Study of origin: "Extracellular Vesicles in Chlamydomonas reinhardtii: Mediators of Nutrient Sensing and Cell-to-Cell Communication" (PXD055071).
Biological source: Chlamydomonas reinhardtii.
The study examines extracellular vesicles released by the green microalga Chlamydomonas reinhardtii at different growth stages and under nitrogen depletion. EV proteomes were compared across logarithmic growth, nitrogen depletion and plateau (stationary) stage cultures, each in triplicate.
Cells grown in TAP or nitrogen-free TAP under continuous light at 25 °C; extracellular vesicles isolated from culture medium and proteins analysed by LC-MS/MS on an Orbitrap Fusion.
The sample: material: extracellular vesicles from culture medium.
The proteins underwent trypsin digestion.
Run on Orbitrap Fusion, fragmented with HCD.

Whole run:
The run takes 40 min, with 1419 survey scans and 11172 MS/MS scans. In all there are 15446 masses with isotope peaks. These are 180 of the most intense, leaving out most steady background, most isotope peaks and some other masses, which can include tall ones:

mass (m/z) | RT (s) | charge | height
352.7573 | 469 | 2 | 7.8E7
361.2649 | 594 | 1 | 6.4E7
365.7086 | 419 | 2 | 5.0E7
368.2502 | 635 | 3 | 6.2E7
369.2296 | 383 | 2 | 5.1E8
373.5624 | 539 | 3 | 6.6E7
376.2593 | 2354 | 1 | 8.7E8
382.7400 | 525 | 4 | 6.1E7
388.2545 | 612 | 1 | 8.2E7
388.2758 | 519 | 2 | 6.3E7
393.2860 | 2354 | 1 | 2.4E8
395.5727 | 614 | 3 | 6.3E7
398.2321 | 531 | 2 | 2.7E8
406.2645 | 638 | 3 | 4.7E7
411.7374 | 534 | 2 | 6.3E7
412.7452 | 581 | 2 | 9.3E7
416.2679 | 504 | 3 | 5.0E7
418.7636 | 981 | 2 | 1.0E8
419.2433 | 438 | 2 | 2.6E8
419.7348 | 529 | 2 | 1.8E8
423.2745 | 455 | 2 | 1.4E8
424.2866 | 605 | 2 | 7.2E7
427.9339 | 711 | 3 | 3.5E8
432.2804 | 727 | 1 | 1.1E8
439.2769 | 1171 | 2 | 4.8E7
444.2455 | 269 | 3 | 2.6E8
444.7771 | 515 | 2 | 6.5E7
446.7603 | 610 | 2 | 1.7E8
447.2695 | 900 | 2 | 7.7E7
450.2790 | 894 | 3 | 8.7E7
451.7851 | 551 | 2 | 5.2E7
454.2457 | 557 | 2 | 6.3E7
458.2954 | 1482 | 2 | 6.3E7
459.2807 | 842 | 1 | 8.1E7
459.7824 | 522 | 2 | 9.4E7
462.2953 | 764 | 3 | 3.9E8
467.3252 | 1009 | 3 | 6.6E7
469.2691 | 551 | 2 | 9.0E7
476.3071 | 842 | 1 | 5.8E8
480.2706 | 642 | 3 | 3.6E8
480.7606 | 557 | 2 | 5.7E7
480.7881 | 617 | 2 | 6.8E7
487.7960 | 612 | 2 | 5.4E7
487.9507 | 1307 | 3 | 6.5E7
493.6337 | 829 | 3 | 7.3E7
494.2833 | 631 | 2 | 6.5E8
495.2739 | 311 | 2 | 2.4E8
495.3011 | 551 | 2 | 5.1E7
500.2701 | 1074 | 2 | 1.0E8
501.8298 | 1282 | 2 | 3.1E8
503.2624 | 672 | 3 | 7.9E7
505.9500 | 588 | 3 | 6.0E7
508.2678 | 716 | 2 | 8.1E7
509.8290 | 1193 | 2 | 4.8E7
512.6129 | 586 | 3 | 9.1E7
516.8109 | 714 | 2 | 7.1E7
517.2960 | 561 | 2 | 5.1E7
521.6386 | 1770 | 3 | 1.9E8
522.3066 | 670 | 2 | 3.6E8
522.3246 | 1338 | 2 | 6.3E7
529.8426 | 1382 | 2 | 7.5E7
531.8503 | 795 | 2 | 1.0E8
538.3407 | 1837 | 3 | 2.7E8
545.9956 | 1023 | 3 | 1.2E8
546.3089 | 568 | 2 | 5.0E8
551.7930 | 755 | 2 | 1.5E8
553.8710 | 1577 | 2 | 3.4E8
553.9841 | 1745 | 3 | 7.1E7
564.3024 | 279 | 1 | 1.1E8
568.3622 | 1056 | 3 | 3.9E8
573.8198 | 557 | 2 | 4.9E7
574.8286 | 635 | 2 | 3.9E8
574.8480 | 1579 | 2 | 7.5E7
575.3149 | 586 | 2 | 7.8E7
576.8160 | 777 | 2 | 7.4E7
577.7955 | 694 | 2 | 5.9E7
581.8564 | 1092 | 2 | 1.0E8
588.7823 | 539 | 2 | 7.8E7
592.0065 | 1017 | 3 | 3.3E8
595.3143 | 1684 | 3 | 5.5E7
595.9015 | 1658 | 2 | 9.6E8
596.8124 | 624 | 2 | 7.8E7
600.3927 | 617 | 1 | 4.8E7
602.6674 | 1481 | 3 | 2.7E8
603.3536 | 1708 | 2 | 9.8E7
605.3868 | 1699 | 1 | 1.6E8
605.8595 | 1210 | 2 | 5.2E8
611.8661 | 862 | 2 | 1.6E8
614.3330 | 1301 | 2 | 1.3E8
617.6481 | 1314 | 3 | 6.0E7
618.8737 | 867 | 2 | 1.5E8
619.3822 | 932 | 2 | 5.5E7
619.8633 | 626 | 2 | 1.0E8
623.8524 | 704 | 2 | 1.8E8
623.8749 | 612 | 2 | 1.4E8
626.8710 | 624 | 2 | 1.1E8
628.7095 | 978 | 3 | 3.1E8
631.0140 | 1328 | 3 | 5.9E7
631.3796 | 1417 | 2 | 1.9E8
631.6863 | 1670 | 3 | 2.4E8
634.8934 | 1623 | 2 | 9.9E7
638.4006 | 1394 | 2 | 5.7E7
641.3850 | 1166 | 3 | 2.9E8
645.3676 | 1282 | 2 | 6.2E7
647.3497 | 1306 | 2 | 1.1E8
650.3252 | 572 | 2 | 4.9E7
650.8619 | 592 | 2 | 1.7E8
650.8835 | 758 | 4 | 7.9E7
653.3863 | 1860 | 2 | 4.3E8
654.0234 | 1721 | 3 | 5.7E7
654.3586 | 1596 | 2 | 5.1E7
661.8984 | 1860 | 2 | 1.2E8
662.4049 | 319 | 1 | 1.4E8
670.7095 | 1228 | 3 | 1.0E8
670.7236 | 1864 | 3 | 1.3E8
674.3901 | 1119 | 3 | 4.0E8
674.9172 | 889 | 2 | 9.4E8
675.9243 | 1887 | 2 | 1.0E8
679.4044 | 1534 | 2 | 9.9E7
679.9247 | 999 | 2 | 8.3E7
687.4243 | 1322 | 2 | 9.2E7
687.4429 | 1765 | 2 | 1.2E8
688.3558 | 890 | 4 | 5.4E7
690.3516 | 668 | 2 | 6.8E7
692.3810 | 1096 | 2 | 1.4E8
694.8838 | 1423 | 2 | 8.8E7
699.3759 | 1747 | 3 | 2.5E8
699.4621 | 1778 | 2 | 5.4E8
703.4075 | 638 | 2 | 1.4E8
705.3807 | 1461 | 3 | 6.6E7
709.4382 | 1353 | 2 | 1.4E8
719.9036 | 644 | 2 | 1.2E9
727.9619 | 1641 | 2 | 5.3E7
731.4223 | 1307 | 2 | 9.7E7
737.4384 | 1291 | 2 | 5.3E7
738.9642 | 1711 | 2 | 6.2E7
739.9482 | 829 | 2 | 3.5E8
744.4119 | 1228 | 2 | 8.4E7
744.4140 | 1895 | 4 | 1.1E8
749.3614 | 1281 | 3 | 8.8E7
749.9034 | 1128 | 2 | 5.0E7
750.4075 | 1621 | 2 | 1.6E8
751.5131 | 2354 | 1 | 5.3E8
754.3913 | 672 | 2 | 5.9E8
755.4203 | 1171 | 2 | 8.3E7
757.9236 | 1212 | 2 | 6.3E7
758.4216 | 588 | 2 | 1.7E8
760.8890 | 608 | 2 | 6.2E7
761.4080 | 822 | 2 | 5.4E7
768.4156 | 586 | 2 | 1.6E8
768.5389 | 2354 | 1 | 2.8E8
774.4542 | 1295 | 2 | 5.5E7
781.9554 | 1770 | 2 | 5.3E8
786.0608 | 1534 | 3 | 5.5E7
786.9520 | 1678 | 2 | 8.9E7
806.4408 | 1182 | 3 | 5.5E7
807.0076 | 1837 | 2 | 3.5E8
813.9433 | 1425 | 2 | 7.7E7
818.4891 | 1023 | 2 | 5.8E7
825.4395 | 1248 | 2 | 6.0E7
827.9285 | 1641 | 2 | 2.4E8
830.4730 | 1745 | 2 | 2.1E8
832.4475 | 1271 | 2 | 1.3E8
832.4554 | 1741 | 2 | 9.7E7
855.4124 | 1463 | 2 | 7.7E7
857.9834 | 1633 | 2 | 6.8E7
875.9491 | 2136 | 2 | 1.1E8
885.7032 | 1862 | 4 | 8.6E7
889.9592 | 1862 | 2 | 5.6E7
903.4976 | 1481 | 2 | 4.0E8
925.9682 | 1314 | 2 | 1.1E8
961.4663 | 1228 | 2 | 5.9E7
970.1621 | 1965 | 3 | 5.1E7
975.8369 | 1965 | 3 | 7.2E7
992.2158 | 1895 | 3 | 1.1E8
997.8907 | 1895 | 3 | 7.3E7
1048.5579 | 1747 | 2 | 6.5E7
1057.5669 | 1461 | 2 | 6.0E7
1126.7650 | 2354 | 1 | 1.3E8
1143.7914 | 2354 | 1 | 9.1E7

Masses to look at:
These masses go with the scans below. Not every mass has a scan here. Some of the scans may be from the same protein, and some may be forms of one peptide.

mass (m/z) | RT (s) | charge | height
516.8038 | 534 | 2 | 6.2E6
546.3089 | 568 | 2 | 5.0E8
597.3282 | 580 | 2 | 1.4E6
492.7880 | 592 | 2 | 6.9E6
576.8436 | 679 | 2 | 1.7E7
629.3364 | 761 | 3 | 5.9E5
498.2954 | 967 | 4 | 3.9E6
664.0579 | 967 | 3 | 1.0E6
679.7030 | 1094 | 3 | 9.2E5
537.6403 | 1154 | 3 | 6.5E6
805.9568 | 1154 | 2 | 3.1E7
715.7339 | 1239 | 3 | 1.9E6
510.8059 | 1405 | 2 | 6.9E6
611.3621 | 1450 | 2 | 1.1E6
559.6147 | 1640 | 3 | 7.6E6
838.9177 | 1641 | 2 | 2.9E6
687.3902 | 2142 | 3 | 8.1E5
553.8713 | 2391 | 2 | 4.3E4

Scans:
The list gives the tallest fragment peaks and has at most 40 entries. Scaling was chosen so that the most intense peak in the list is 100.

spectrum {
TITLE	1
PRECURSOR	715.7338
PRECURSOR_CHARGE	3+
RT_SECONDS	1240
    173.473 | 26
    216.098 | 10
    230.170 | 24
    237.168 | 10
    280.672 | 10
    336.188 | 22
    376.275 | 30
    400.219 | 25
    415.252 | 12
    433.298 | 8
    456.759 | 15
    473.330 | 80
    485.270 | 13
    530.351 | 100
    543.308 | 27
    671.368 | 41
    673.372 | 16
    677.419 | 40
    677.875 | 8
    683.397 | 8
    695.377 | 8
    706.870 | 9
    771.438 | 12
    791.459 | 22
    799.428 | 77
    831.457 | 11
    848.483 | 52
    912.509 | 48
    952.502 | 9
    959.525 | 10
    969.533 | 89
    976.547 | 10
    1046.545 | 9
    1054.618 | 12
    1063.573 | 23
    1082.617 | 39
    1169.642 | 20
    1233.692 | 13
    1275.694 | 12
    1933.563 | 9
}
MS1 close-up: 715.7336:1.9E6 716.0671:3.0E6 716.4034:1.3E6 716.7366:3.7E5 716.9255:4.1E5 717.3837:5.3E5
Match: [TMT6plex]-GQQQQLGLSQGNFGPK[TMT6plex]
ID confidence: 99%
Peak annotations: 216.10 [internal-SQ], 230.17 [tag ion], 237.17 [y(2)²⁺], 376.28 [y(1)], 415.25 [b(2)], 473.33 [y(2)], 530.35 [y(3)], 543.31 [b(3)], 671.37 [b(4)], 677.42 [y(4)], 791.46 [y(5)], 799.43 [b(5)], 831.46 [y(6)-NH3], 848.48 [y(6)], 912.51 [b(6)], 952.50 [b(7)-NH3], 959.53 [y(7)-NH3], 969.53 [b(7)], 976.55 [y(7)], 1046.55 [y(8)-NH3], 1054.62 [a(8)], 1063.57 [y(8)], 1082.62 [b(8)], 1169.64 [b(9)], 1233.69 [y(10)]

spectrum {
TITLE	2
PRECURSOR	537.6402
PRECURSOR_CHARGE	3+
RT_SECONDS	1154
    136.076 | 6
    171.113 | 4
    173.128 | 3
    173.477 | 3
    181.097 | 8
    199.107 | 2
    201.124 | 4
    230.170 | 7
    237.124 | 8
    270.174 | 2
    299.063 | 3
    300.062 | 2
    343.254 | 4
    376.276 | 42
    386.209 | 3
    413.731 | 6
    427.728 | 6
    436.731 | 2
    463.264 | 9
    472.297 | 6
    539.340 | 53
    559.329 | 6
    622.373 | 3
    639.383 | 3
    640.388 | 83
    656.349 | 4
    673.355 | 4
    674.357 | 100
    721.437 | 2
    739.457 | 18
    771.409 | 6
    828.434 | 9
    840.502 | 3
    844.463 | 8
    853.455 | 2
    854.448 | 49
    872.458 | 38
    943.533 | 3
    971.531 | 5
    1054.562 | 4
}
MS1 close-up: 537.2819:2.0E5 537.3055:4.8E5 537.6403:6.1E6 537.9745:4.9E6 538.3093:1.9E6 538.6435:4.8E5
Match: [TMT6plex]-LESDPTVTYK[TMT6plex]
ID confidence: 99%
Peak annotations: 136.08 [imm Y], 171.11 [internal-PT-CO], 173.13 [internal-TV-CO], 181.10 [internal-PT-H2O], 199.11 [internal-PT], 201.12 [internal-TV], 230.17 [tag ion], 270.17 [y(2)²⁺], 343.25 [b(1)], 376.28 [y(1)], 472.30 [b(2)], 539.34 [y(2)], 559.33 [b(3)], 622.37 [y(3)-H2O], 640.39 [y(3)], 656.35 [b(4)-H2O], 674.36 [b(4)], 739.46 [y(4)], 771.41 [b(5)], 840.50 [y(5)], 844.46 [a(6)], 854.45 [b(6)-H2O], 872.46 [b(6)], 943.53 [a(7)], 971.53 [b(7)], 1054.56 [b(8)-H2O]

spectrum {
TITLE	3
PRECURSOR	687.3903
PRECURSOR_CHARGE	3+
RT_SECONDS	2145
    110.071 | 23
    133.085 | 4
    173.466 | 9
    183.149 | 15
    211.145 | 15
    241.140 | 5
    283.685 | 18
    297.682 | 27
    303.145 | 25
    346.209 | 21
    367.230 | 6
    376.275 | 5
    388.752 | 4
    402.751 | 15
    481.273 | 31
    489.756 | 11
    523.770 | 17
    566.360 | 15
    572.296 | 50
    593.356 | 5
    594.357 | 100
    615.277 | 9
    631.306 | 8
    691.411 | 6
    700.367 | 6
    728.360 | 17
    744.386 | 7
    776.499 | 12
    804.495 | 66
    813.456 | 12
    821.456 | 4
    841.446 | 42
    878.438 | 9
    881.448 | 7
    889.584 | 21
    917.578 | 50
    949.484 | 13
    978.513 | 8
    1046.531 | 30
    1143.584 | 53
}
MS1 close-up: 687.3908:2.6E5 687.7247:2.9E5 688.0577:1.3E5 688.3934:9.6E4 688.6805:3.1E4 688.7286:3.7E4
Match: [TMT6plex]-HNIPLIPPAGYELLHF
ID confidence: 99%
Peak annotations: 110.07 [imm H], 183.15 [internal-IP-CO], 211.15 [internal-IP], 241.14 [b(2)²⁺], 297.68 [b(3)²⁺], 303.15 [y(2)], 346.21 [b(4)²⁺], 367.23 [b(1)], 402.75 [b(5)²⁺], 481.27 [b(2)], 523.77 [y(9)²⁺], 566.36 [a(3)], 572.30 [y(10)²⁺], 594.36 [b(3)], 615.28 [internal-PPAGYE], 631.31 [internal-PAGYEL], 691.41 [b(4)], 776.50 [a(5)], 804.50 [b(5)], 878.44 [y(7)], 889.58 [a(6)], 917.58 [b(6)], 949.48 [y(8)], 1046.53 [y(9)], 1143.58 [y(10)]

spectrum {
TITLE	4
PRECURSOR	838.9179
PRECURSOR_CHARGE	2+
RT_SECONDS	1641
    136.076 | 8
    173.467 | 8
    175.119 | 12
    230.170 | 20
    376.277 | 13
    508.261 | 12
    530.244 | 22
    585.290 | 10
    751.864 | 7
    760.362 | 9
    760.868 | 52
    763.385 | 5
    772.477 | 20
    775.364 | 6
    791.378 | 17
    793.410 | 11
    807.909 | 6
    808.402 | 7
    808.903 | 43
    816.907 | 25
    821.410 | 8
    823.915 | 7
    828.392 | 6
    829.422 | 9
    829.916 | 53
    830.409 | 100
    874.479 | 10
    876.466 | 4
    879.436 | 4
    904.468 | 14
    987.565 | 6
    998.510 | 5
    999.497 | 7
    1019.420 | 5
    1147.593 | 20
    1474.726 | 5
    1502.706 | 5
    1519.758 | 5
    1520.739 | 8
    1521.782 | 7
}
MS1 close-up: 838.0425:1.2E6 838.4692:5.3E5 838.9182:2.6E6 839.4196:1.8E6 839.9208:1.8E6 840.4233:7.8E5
Match: [TMT6plex]-YDC[Carbamidomethyl]LPPVFATSR and a sodium ion in place of a proton (+21.982 Da), position not fixed by the fragments
ID confidence: 40%
Peak annotations: 136.08 [imm Y], 175.12 [y(1)], 230.17 [tag ion], 530.24 [b(2)], 829.92 [precursor-H2O²⁺], 830.41 [precursor-NH3²⁺], 874.48 [y(8)], 987.57 [y(9)], 1147.59 [y(10)], 1474.73 [a(11)], 1502.71 [b(11)]

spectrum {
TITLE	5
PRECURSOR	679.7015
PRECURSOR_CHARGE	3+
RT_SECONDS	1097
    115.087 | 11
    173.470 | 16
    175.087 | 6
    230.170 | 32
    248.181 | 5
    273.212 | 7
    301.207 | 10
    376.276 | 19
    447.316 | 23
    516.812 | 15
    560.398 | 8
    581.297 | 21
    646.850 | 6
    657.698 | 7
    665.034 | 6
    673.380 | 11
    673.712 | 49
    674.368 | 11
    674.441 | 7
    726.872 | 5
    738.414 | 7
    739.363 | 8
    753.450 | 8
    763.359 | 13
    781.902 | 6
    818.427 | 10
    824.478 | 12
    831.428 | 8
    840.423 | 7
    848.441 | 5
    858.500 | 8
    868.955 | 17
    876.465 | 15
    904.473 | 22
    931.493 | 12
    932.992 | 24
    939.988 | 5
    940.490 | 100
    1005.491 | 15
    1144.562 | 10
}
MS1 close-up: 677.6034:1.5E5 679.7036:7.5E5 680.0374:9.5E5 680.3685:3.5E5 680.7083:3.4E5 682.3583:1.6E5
Match: [TMT6plex]-ATC[Carbamidomethyl]SNLERW[Oxidation]NIAK[TMT6plex]
ID confidence: 90%
Peak annotations: 230.17 [tag ion], 273.21 [a(1)], 301.21 [b(1)], 376.28 [y(1)], 447.32 [y(2)], 516.81 [y(6)²⁺], 560.40 [y(3)], 581.30 [b(8)²⁺], 674.44 [y(4)], 738.41 [y(10)²⁺], 739.36 [b(10)²⁺], 763.36 [b(5)], 818.43 [y(11)²⁺], 831.43 [b(12)²⁺], 868.96 [y(12)²⁺], 1005.49 [b(7)], 1144.56 [b(8)-NH3]

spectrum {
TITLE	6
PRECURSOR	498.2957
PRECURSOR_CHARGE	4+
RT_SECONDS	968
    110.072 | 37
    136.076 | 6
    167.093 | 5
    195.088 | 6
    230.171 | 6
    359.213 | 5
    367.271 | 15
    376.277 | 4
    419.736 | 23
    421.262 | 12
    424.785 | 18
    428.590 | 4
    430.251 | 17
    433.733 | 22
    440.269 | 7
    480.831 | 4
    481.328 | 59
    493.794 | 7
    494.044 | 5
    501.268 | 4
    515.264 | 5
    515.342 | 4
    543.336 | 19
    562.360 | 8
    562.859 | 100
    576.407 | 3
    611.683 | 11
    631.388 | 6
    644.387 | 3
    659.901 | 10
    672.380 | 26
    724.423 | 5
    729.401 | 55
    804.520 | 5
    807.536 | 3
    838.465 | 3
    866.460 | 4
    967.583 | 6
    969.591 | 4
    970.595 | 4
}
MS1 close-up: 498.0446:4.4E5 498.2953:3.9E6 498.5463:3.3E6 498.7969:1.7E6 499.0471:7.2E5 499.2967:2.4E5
Match: [TMT6plex]-EAIEGHYIDK[TMT6plex]K[TMT6plex]
ID confidence: 99%
Peak annotations: 110.07 [imm H], 136.08 [imm Y], 167.09 [internal-GH-CO], 195.09 [internal-GH], 230.17 [tag ion], 359.21 [b(1)], 367.27 [y(2)²⁺], 376.28 [y(1)], 421.26 [y(6)³⁺], 424.79 [y(3)²⁺], 430.25 [b(2)], 433.73 [b(6)²⁺], 440.27 [y(7)³⁺], 481.33 [y(4)²⁺], 493.79 [precursor-H2O⁴⁺], 494.04 [precursor-NH3⁴⁺], 515.26 [b(7)²⁺], 515.34 [a(3)], 543.34 [b(3)], 562.86 [y(5)²⁺], 631.39 [y(6)²⁺], 644.39 [a(4)], 659.90 [y(7)²⁺], 672.38 [b(4)], 724.42 [y(8)²⁺], 729.40 [b(5)], 838.47 [a(6)], 866.46 [b(6)]

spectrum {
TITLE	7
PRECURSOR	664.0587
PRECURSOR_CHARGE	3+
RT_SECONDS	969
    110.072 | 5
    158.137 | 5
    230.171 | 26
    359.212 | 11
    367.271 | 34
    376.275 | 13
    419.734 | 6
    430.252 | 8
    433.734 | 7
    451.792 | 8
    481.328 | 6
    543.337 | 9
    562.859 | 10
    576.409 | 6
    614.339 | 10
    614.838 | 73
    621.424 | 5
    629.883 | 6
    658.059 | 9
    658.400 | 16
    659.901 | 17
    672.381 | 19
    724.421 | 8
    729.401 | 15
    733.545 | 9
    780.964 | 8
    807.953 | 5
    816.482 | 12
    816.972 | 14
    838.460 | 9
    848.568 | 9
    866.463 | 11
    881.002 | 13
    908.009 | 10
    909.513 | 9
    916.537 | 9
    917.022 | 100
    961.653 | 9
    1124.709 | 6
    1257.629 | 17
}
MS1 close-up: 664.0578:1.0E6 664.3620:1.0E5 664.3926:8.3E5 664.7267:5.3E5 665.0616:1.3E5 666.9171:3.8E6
Same neutral mass as scan 6, at another charge and at about the same time. Shared peaks include scan 6's b(6), b(6)²⁺, y(1), y(2)²⁺, y(4)²⁺, y(5)²⁺, y(7)²⁺ and y(8)²⁺.
Match: [TMT6plex]-EAIEGHYIDK[TMT6plex]K[TMT6plex]
ID confidence: 99%
Peak annotations: 110.07 [imm H], 230.17 [tag ion], 359.21 [b(1)], 367.27 [y(2)²⁺], 376.28 [y(1)], 430.25 [b(2)], 433.73 [b(6)²⁺], 481.33 [y(4)²⁺], 543.34 [b(3)], 562.86 [y(5)²⁺], 658.06 [precursor-H2O³⁺], 659.90 [y(7)²⁺], 672.38 [b(4)], 724.42 [y(8)²⁺], 729.40 [b(5)], 733.55 [y(2)], 780.96 [y(9)²⁺], 807.95 [b(10)²⁺], 816.48 [y(10)²⁺], 838.46 [a(6)], 848.57 [y(3)], 866.46 [b(6)], 961.65 [y(4)], 1124.71 [y(5)], 1257.63 [b(9)]

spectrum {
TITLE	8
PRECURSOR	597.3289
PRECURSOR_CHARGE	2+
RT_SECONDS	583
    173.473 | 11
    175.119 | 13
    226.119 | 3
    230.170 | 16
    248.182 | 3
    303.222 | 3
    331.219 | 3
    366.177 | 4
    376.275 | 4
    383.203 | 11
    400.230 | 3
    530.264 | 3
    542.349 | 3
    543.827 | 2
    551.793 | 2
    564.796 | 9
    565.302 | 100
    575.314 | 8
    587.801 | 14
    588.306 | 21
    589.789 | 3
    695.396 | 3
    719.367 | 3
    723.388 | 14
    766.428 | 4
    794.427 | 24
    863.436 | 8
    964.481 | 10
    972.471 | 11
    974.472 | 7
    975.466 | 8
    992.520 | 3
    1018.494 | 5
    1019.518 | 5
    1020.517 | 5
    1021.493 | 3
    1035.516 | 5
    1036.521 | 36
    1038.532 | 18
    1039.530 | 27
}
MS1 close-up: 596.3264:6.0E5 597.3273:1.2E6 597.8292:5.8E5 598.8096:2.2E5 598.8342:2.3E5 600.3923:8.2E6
Match: [TMT6plex]-TGSTFAPQR
ID confidence: 95%
Peak annotations: 175.12 [y(1)], 230.17 [tag ion], 303.22 [a(1)], 331.22 [b(1)], 383.20 [y(3)-NH3], 400.23 [y(3)], 695.40 [a(5)], 723.39 [b(5)], 766.43 [a(6)], 794.43 [b(6)], 863.44 [y(8)]

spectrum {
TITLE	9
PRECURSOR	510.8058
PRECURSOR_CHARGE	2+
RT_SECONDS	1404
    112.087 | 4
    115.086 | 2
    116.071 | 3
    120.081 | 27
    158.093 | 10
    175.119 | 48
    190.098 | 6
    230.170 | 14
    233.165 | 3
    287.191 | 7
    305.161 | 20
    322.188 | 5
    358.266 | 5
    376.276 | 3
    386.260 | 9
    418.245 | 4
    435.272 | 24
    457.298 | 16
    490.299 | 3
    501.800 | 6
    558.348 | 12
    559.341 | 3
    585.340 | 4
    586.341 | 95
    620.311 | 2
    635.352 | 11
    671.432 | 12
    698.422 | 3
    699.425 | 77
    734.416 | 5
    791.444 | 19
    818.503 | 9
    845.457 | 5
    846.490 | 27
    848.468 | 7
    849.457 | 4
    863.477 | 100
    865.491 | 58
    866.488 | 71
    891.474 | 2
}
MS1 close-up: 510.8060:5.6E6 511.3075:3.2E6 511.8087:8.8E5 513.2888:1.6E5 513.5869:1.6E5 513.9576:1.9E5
Match: [TMT6plex]-GVAELFR
ID confidence: 99%
Peak annotations: 112.09 [imm R-NH3], 120.08 [imm F], 158.09 [y(1)-NH3], 175.12 [y(1)], 230.17 [tag ion], 287.19 [b(1)], 305.16 [y(2)-NH3], 322.19 [y(2)], 358.27 [a(2)], 386.26 [b(2)], 418.25 [y(3)-NH3], 435.27 [y(3)], 457.30 [b(3)], 501.80 [precursor-H2O²⁺], 558.35 [a(4)], 586.34 [b(4)], 635.35 [y(5)], 671.43 [a(5)], 699.43 [b(5)], 734.42 [y(6)], 818.50 [a(6)], 846.49 [b(6)]

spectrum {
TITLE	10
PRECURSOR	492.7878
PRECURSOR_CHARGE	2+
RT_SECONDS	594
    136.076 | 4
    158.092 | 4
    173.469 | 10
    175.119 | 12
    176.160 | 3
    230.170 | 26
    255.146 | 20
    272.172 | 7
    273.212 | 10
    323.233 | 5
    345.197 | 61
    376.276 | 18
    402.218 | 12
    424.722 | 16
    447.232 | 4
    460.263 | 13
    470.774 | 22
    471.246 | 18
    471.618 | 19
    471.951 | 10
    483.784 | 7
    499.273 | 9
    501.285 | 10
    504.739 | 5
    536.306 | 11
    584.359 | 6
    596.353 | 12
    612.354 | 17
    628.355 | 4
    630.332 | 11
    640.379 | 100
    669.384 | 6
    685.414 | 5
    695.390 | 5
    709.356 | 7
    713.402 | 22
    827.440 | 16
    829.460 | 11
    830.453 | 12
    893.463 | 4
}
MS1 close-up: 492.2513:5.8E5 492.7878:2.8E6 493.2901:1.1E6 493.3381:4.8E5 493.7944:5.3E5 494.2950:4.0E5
Match: [TMT6plex]-DPGLTPR
ID confidence: 75%
Peak annotations: 158.09 [y(1)-NH3], 175.12 [y(1)], 230.17 [tag ion], 255.15 [y(2)-NH3], 272.17 [y(2)], 345.20 [b(1)], 483.78 [precursor-H2O²⁺], 499.27 [b(3)], 584.36 [a(4)], 612.35 [b(4)], 640.38 [y(6)], 695.39 [b(5)-H2O], 713.40 [b(5)]

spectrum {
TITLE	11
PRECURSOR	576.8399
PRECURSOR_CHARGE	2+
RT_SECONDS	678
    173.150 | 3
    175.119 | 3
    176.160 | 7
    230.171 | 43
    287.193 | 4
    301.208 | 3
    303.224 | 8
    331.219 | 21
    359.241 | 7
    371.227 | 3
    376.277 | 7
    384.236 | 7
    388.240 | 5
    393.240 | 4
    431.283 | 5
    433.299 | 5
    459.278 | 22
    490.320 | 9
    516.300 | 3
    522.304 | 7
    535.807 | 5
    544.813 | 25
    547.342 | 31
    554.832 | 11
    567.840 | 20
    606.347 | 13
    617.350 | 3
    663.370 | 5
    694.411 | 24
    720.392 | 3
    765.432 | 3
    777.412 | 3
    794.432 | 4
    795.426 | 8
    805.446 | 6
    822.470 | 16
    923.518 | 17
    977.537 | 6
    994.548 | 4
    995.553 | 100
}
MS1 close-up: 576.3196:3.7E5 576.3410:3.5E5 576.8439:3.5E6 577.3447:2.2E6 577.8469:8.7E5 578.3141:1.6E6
Match: [TMT6plex]-TQFGGGK[TMT6plex]
ID confidence: 90%
Peak annotations: 230.17 [tag ion], 303.22 [a(1)], 331.22 [b(1)], 376.28 [y(1)], 431.28 [a(2)], 433.30 [y(2)], 459.28 [b(2)], 490.32 [y(3)], 547.34 [y(4)], 567.84 [precursor-H2O²⁺], 606.35 [b(3)], 663.37 [b(4)], 694.41 [y(5)], 720.39 [b(5)], 777.41 [b(6)], 805.45 [y(6)-NH3], 822.47 [y(6)]

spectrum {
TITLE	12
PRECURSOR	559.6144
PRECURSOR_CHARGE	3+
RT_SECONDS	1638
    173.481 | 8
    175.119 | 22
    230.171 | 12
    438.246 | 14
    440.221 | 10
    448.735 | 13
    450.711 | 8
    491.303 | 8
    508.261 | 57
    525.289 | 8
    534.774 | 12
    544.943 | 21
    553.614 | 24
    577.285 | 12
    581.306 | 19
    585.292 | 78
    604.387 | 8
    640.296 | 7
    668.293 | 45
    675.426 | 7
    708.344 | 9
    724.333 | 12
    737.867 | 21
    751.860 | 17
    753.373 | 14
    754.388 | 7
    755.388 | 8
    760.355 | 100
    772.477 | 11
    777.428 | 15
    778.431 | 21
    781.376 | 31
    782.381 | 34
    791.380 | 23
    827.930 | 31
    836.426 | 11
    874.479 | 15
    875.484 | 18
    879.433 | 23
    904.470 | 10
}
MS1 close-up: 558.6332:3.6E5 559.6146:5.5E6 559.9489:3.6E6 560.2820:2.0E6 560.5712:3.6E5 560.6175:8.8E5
Match: no reliable match

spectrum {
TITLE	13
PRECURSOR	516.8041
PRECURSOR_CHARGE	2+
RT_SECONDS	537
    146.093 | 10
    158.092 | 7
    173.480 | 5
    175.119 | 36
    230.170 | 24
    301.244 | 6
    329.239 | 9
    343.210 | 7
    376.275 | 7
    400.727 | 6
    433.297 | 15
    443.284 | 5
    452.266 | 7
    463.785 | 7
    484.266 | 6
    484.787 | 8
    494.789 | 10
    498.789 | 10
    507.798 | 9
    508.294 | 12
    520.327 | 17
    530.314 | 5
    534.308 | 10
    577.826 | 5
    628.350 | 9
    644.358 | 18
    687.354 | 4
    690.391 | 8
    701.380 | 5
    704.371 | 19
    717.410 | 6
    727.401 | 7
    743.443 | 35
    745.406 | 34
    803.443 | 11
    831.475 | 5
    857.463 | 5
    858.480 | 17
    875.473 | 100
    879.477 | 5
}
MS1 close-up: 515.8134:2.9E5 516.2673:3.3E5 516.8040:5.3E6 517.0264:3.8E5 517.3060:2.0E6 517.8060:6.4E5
Match: [TMT6plex]-VNSNTLR
ID confidence: 99%
Peak annotations: 158.09 [y(1)-NH3], 175.12 [y(1)], 230.17 [tag ion], 301.24 [a(1)], 329.24 [b(1)], 443.28 [b(2)], 507.80 [precursor-H2O²⁺], 508.29 [precursor-NH3²⁺], 530.31 [b(3)], 644.36 [b(4)], 704.37 [y(6)], 717.41 [a(5)], 727.40 [b(5)-H2O], 745.41 [b(5)]

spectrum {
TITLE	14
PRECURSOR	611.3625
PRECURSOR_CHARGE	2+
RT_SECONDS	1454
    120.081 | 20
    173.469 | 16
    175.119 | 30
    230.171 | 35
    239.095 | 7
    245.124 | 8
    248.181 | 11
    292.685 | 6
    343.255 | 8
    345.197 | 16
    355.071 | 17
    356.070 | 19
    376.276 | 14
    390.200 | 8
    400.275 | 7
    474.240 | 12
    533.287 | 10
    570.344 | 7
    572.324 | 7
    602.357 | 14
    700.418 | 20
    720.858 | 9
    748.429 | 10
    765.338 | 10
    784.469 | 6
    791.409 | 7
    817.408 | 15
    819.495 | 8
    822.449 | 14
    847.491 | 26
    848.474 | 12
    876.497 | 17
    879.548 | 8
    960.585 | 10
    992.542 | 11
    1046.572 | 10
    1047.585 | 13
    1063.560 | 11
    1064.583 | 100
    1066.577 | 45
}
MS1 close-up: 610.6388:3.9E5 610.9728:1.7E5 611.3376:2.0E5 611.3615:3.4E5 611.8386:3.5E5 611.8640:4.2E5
Match: [TMT6plex]-GIGSVGFLSR
ID confidence: 99%
Peak annotations: 120.08 [imm F], 175.12 [y(1)], 230.17 [tag ion], 245.12 [y(2)-NH3], 400.28 [b(2)], 602.36 [precursor-H2O²⁺], 700.42 [b(6)], 819.50 [a(7)], 822.45 [y(8)], 847.49 [b(7)], 960.59 [b(8)], 1047.59 [b(9)]

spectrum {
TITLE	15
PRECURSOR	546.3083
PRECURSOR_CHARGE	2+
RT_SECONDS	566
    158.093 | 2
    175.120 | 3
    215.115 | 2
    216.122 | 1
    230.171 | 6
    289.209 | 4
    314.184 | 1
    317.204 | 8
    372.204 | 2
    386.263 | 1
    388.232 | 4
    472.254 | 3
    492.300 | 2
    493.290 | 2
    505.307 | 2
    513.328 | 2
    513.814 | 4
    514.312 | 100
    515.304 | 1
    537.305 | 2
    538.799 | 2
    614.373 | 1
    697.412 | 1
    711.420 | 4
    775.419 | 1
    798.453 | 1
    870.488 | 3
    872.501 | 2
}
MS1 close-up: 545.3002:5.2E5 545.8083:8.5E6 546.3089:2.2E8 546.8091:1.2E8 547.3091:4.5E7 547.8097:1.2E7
Match: [TMT6plex]-SPVTM[Oxidation]VGR
ID confidence: 99%
Peak annotations: 158.09 [y(1)-NH3], 175.12 [y(1)], 215.12 [y(2)-NH3], 230.17 [tag ion], 289.21 [a(1)], 314.18 [y(3)-NH3], 317.20 [b(1)], 386.26 [a(2)], 513.33 [b(3)], 514.31 [precursor-CH4SO²⁺], 537.31 [precursor-H2O²⁺], 614.37 [b(4)], 697.41 [b(5)-CH4SO], 711.42 [y(7)-CH4SO], 775.42 [y(7)]

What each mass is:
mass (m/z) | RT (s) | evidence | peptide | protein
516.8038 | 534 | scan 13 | [TMT6plex]-VNSNTLR | Uncharacterized protein (A0A2K3DJ22)
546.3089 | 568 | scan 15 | [TMT6plex]-SPVTM[Oxidation]VGR | Uncharacterized protein (A0A2K3DJ22)
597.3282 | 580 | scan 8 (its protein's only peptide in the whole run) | [TMT6plex]-TGSTFAPQR | ABC transporter domain-containing protein (A8JCJ9) (rests on one peptide)
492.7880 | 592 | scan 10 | [TMT6plex]-DPGLTPR (uncertain) | Uncharacterized protein (A0A2K3DNX1), if the peptide is right
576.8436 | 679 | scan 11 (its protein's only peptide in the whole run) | [TMT6plex]-TQFGGGK[TMT6plex] | 40S ribosomal protein S24 (A8I0I1) (rests on one peptide)
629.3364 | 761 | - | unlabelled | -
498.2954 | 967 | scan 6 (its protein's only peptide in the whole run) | [TMT6plex]-EAIEGHYIDK[TMT6plex]K[TMT6plex] | Small ribosomal subunit protein uS17 N-terminal domain-containing protein (A8JHC3) (rests on one peptide)
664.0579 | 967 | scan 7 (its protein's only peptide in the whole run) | [TMT6plex]-EAIEGHYIDK[TMT6plex]K[TMT6plex] | Small ribosomal subunit protein uS17 N-terminal domain-containing protein (A8JHC3) (rests on one peptide)
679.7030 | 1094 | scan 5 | [TMT6plex]-ATC[Carbamidomethyl]SNLERW[Oxidation]NIAK[TMT6plex] | Uncharacterized protein (A0A2K3DJ22)
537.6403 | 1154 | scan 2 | [TMT6plex]-LESDPTVTYK[TMT6plex] | Uncharacterized protein (A0A2K3DJ22)
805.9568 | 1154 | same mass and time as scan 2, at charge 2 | [TMT6plex]-LESDPTVTYK[TMT6plex] | Uncharacterized protein (A0A2K3DJ22)
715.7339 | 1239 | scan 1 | [TMT6plex]-GQQQQLGLSQGNFGPK[TMT6plex] | Uncharacterized protein (A0A2K3DNX1)
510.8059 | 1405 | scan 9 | [TMT6plex]-GVAELFR | Uncharacterized protein (A0A2K3DNX1)
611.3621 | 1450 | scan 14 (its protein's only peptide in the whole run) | [TMT6plex]-GIGSVGFLSR | Chloride channel protein (A0A2K3CQV9) (rests on one peptide)
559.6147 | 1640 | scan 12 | unlabelled | -
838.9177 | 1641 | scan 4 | [TMT6plex]-YDC[Carbamidomethyl]LPPVFATSR, carrying a sodium ion in place of a proton (+21.982 Da) at an undetermined site (only a guess) | Uncharacterized protein (A0A2K3DJ22), if the peptide is right
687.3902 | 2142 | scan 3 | [TMT6plex]-HNIPLIPPAGYELLHF | Uncharacterized protein (A0A2K3DJ22)
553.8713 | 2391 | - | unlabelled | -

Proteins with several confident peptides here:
- Scans 1 and 9: 2 peptides of Uncharacterized protein (CHLRE_06g278125v5, A0A2K3DNX1). These scans cover residues 564-579 and 957-963 of its 1238 residues. Scan 10 may belong here too.
- Scans 2, 3, 5, 13 and 15: 5 peptides of Uncharacterized protein (CHLRE_07g321400v5, A0A2K3DJ22). These scans cover residues 1282-1294, 1413-1422, 1468-1483, 1779-1785 and 1865-1872 of its 1914 residues. Scan 4 may belong here too.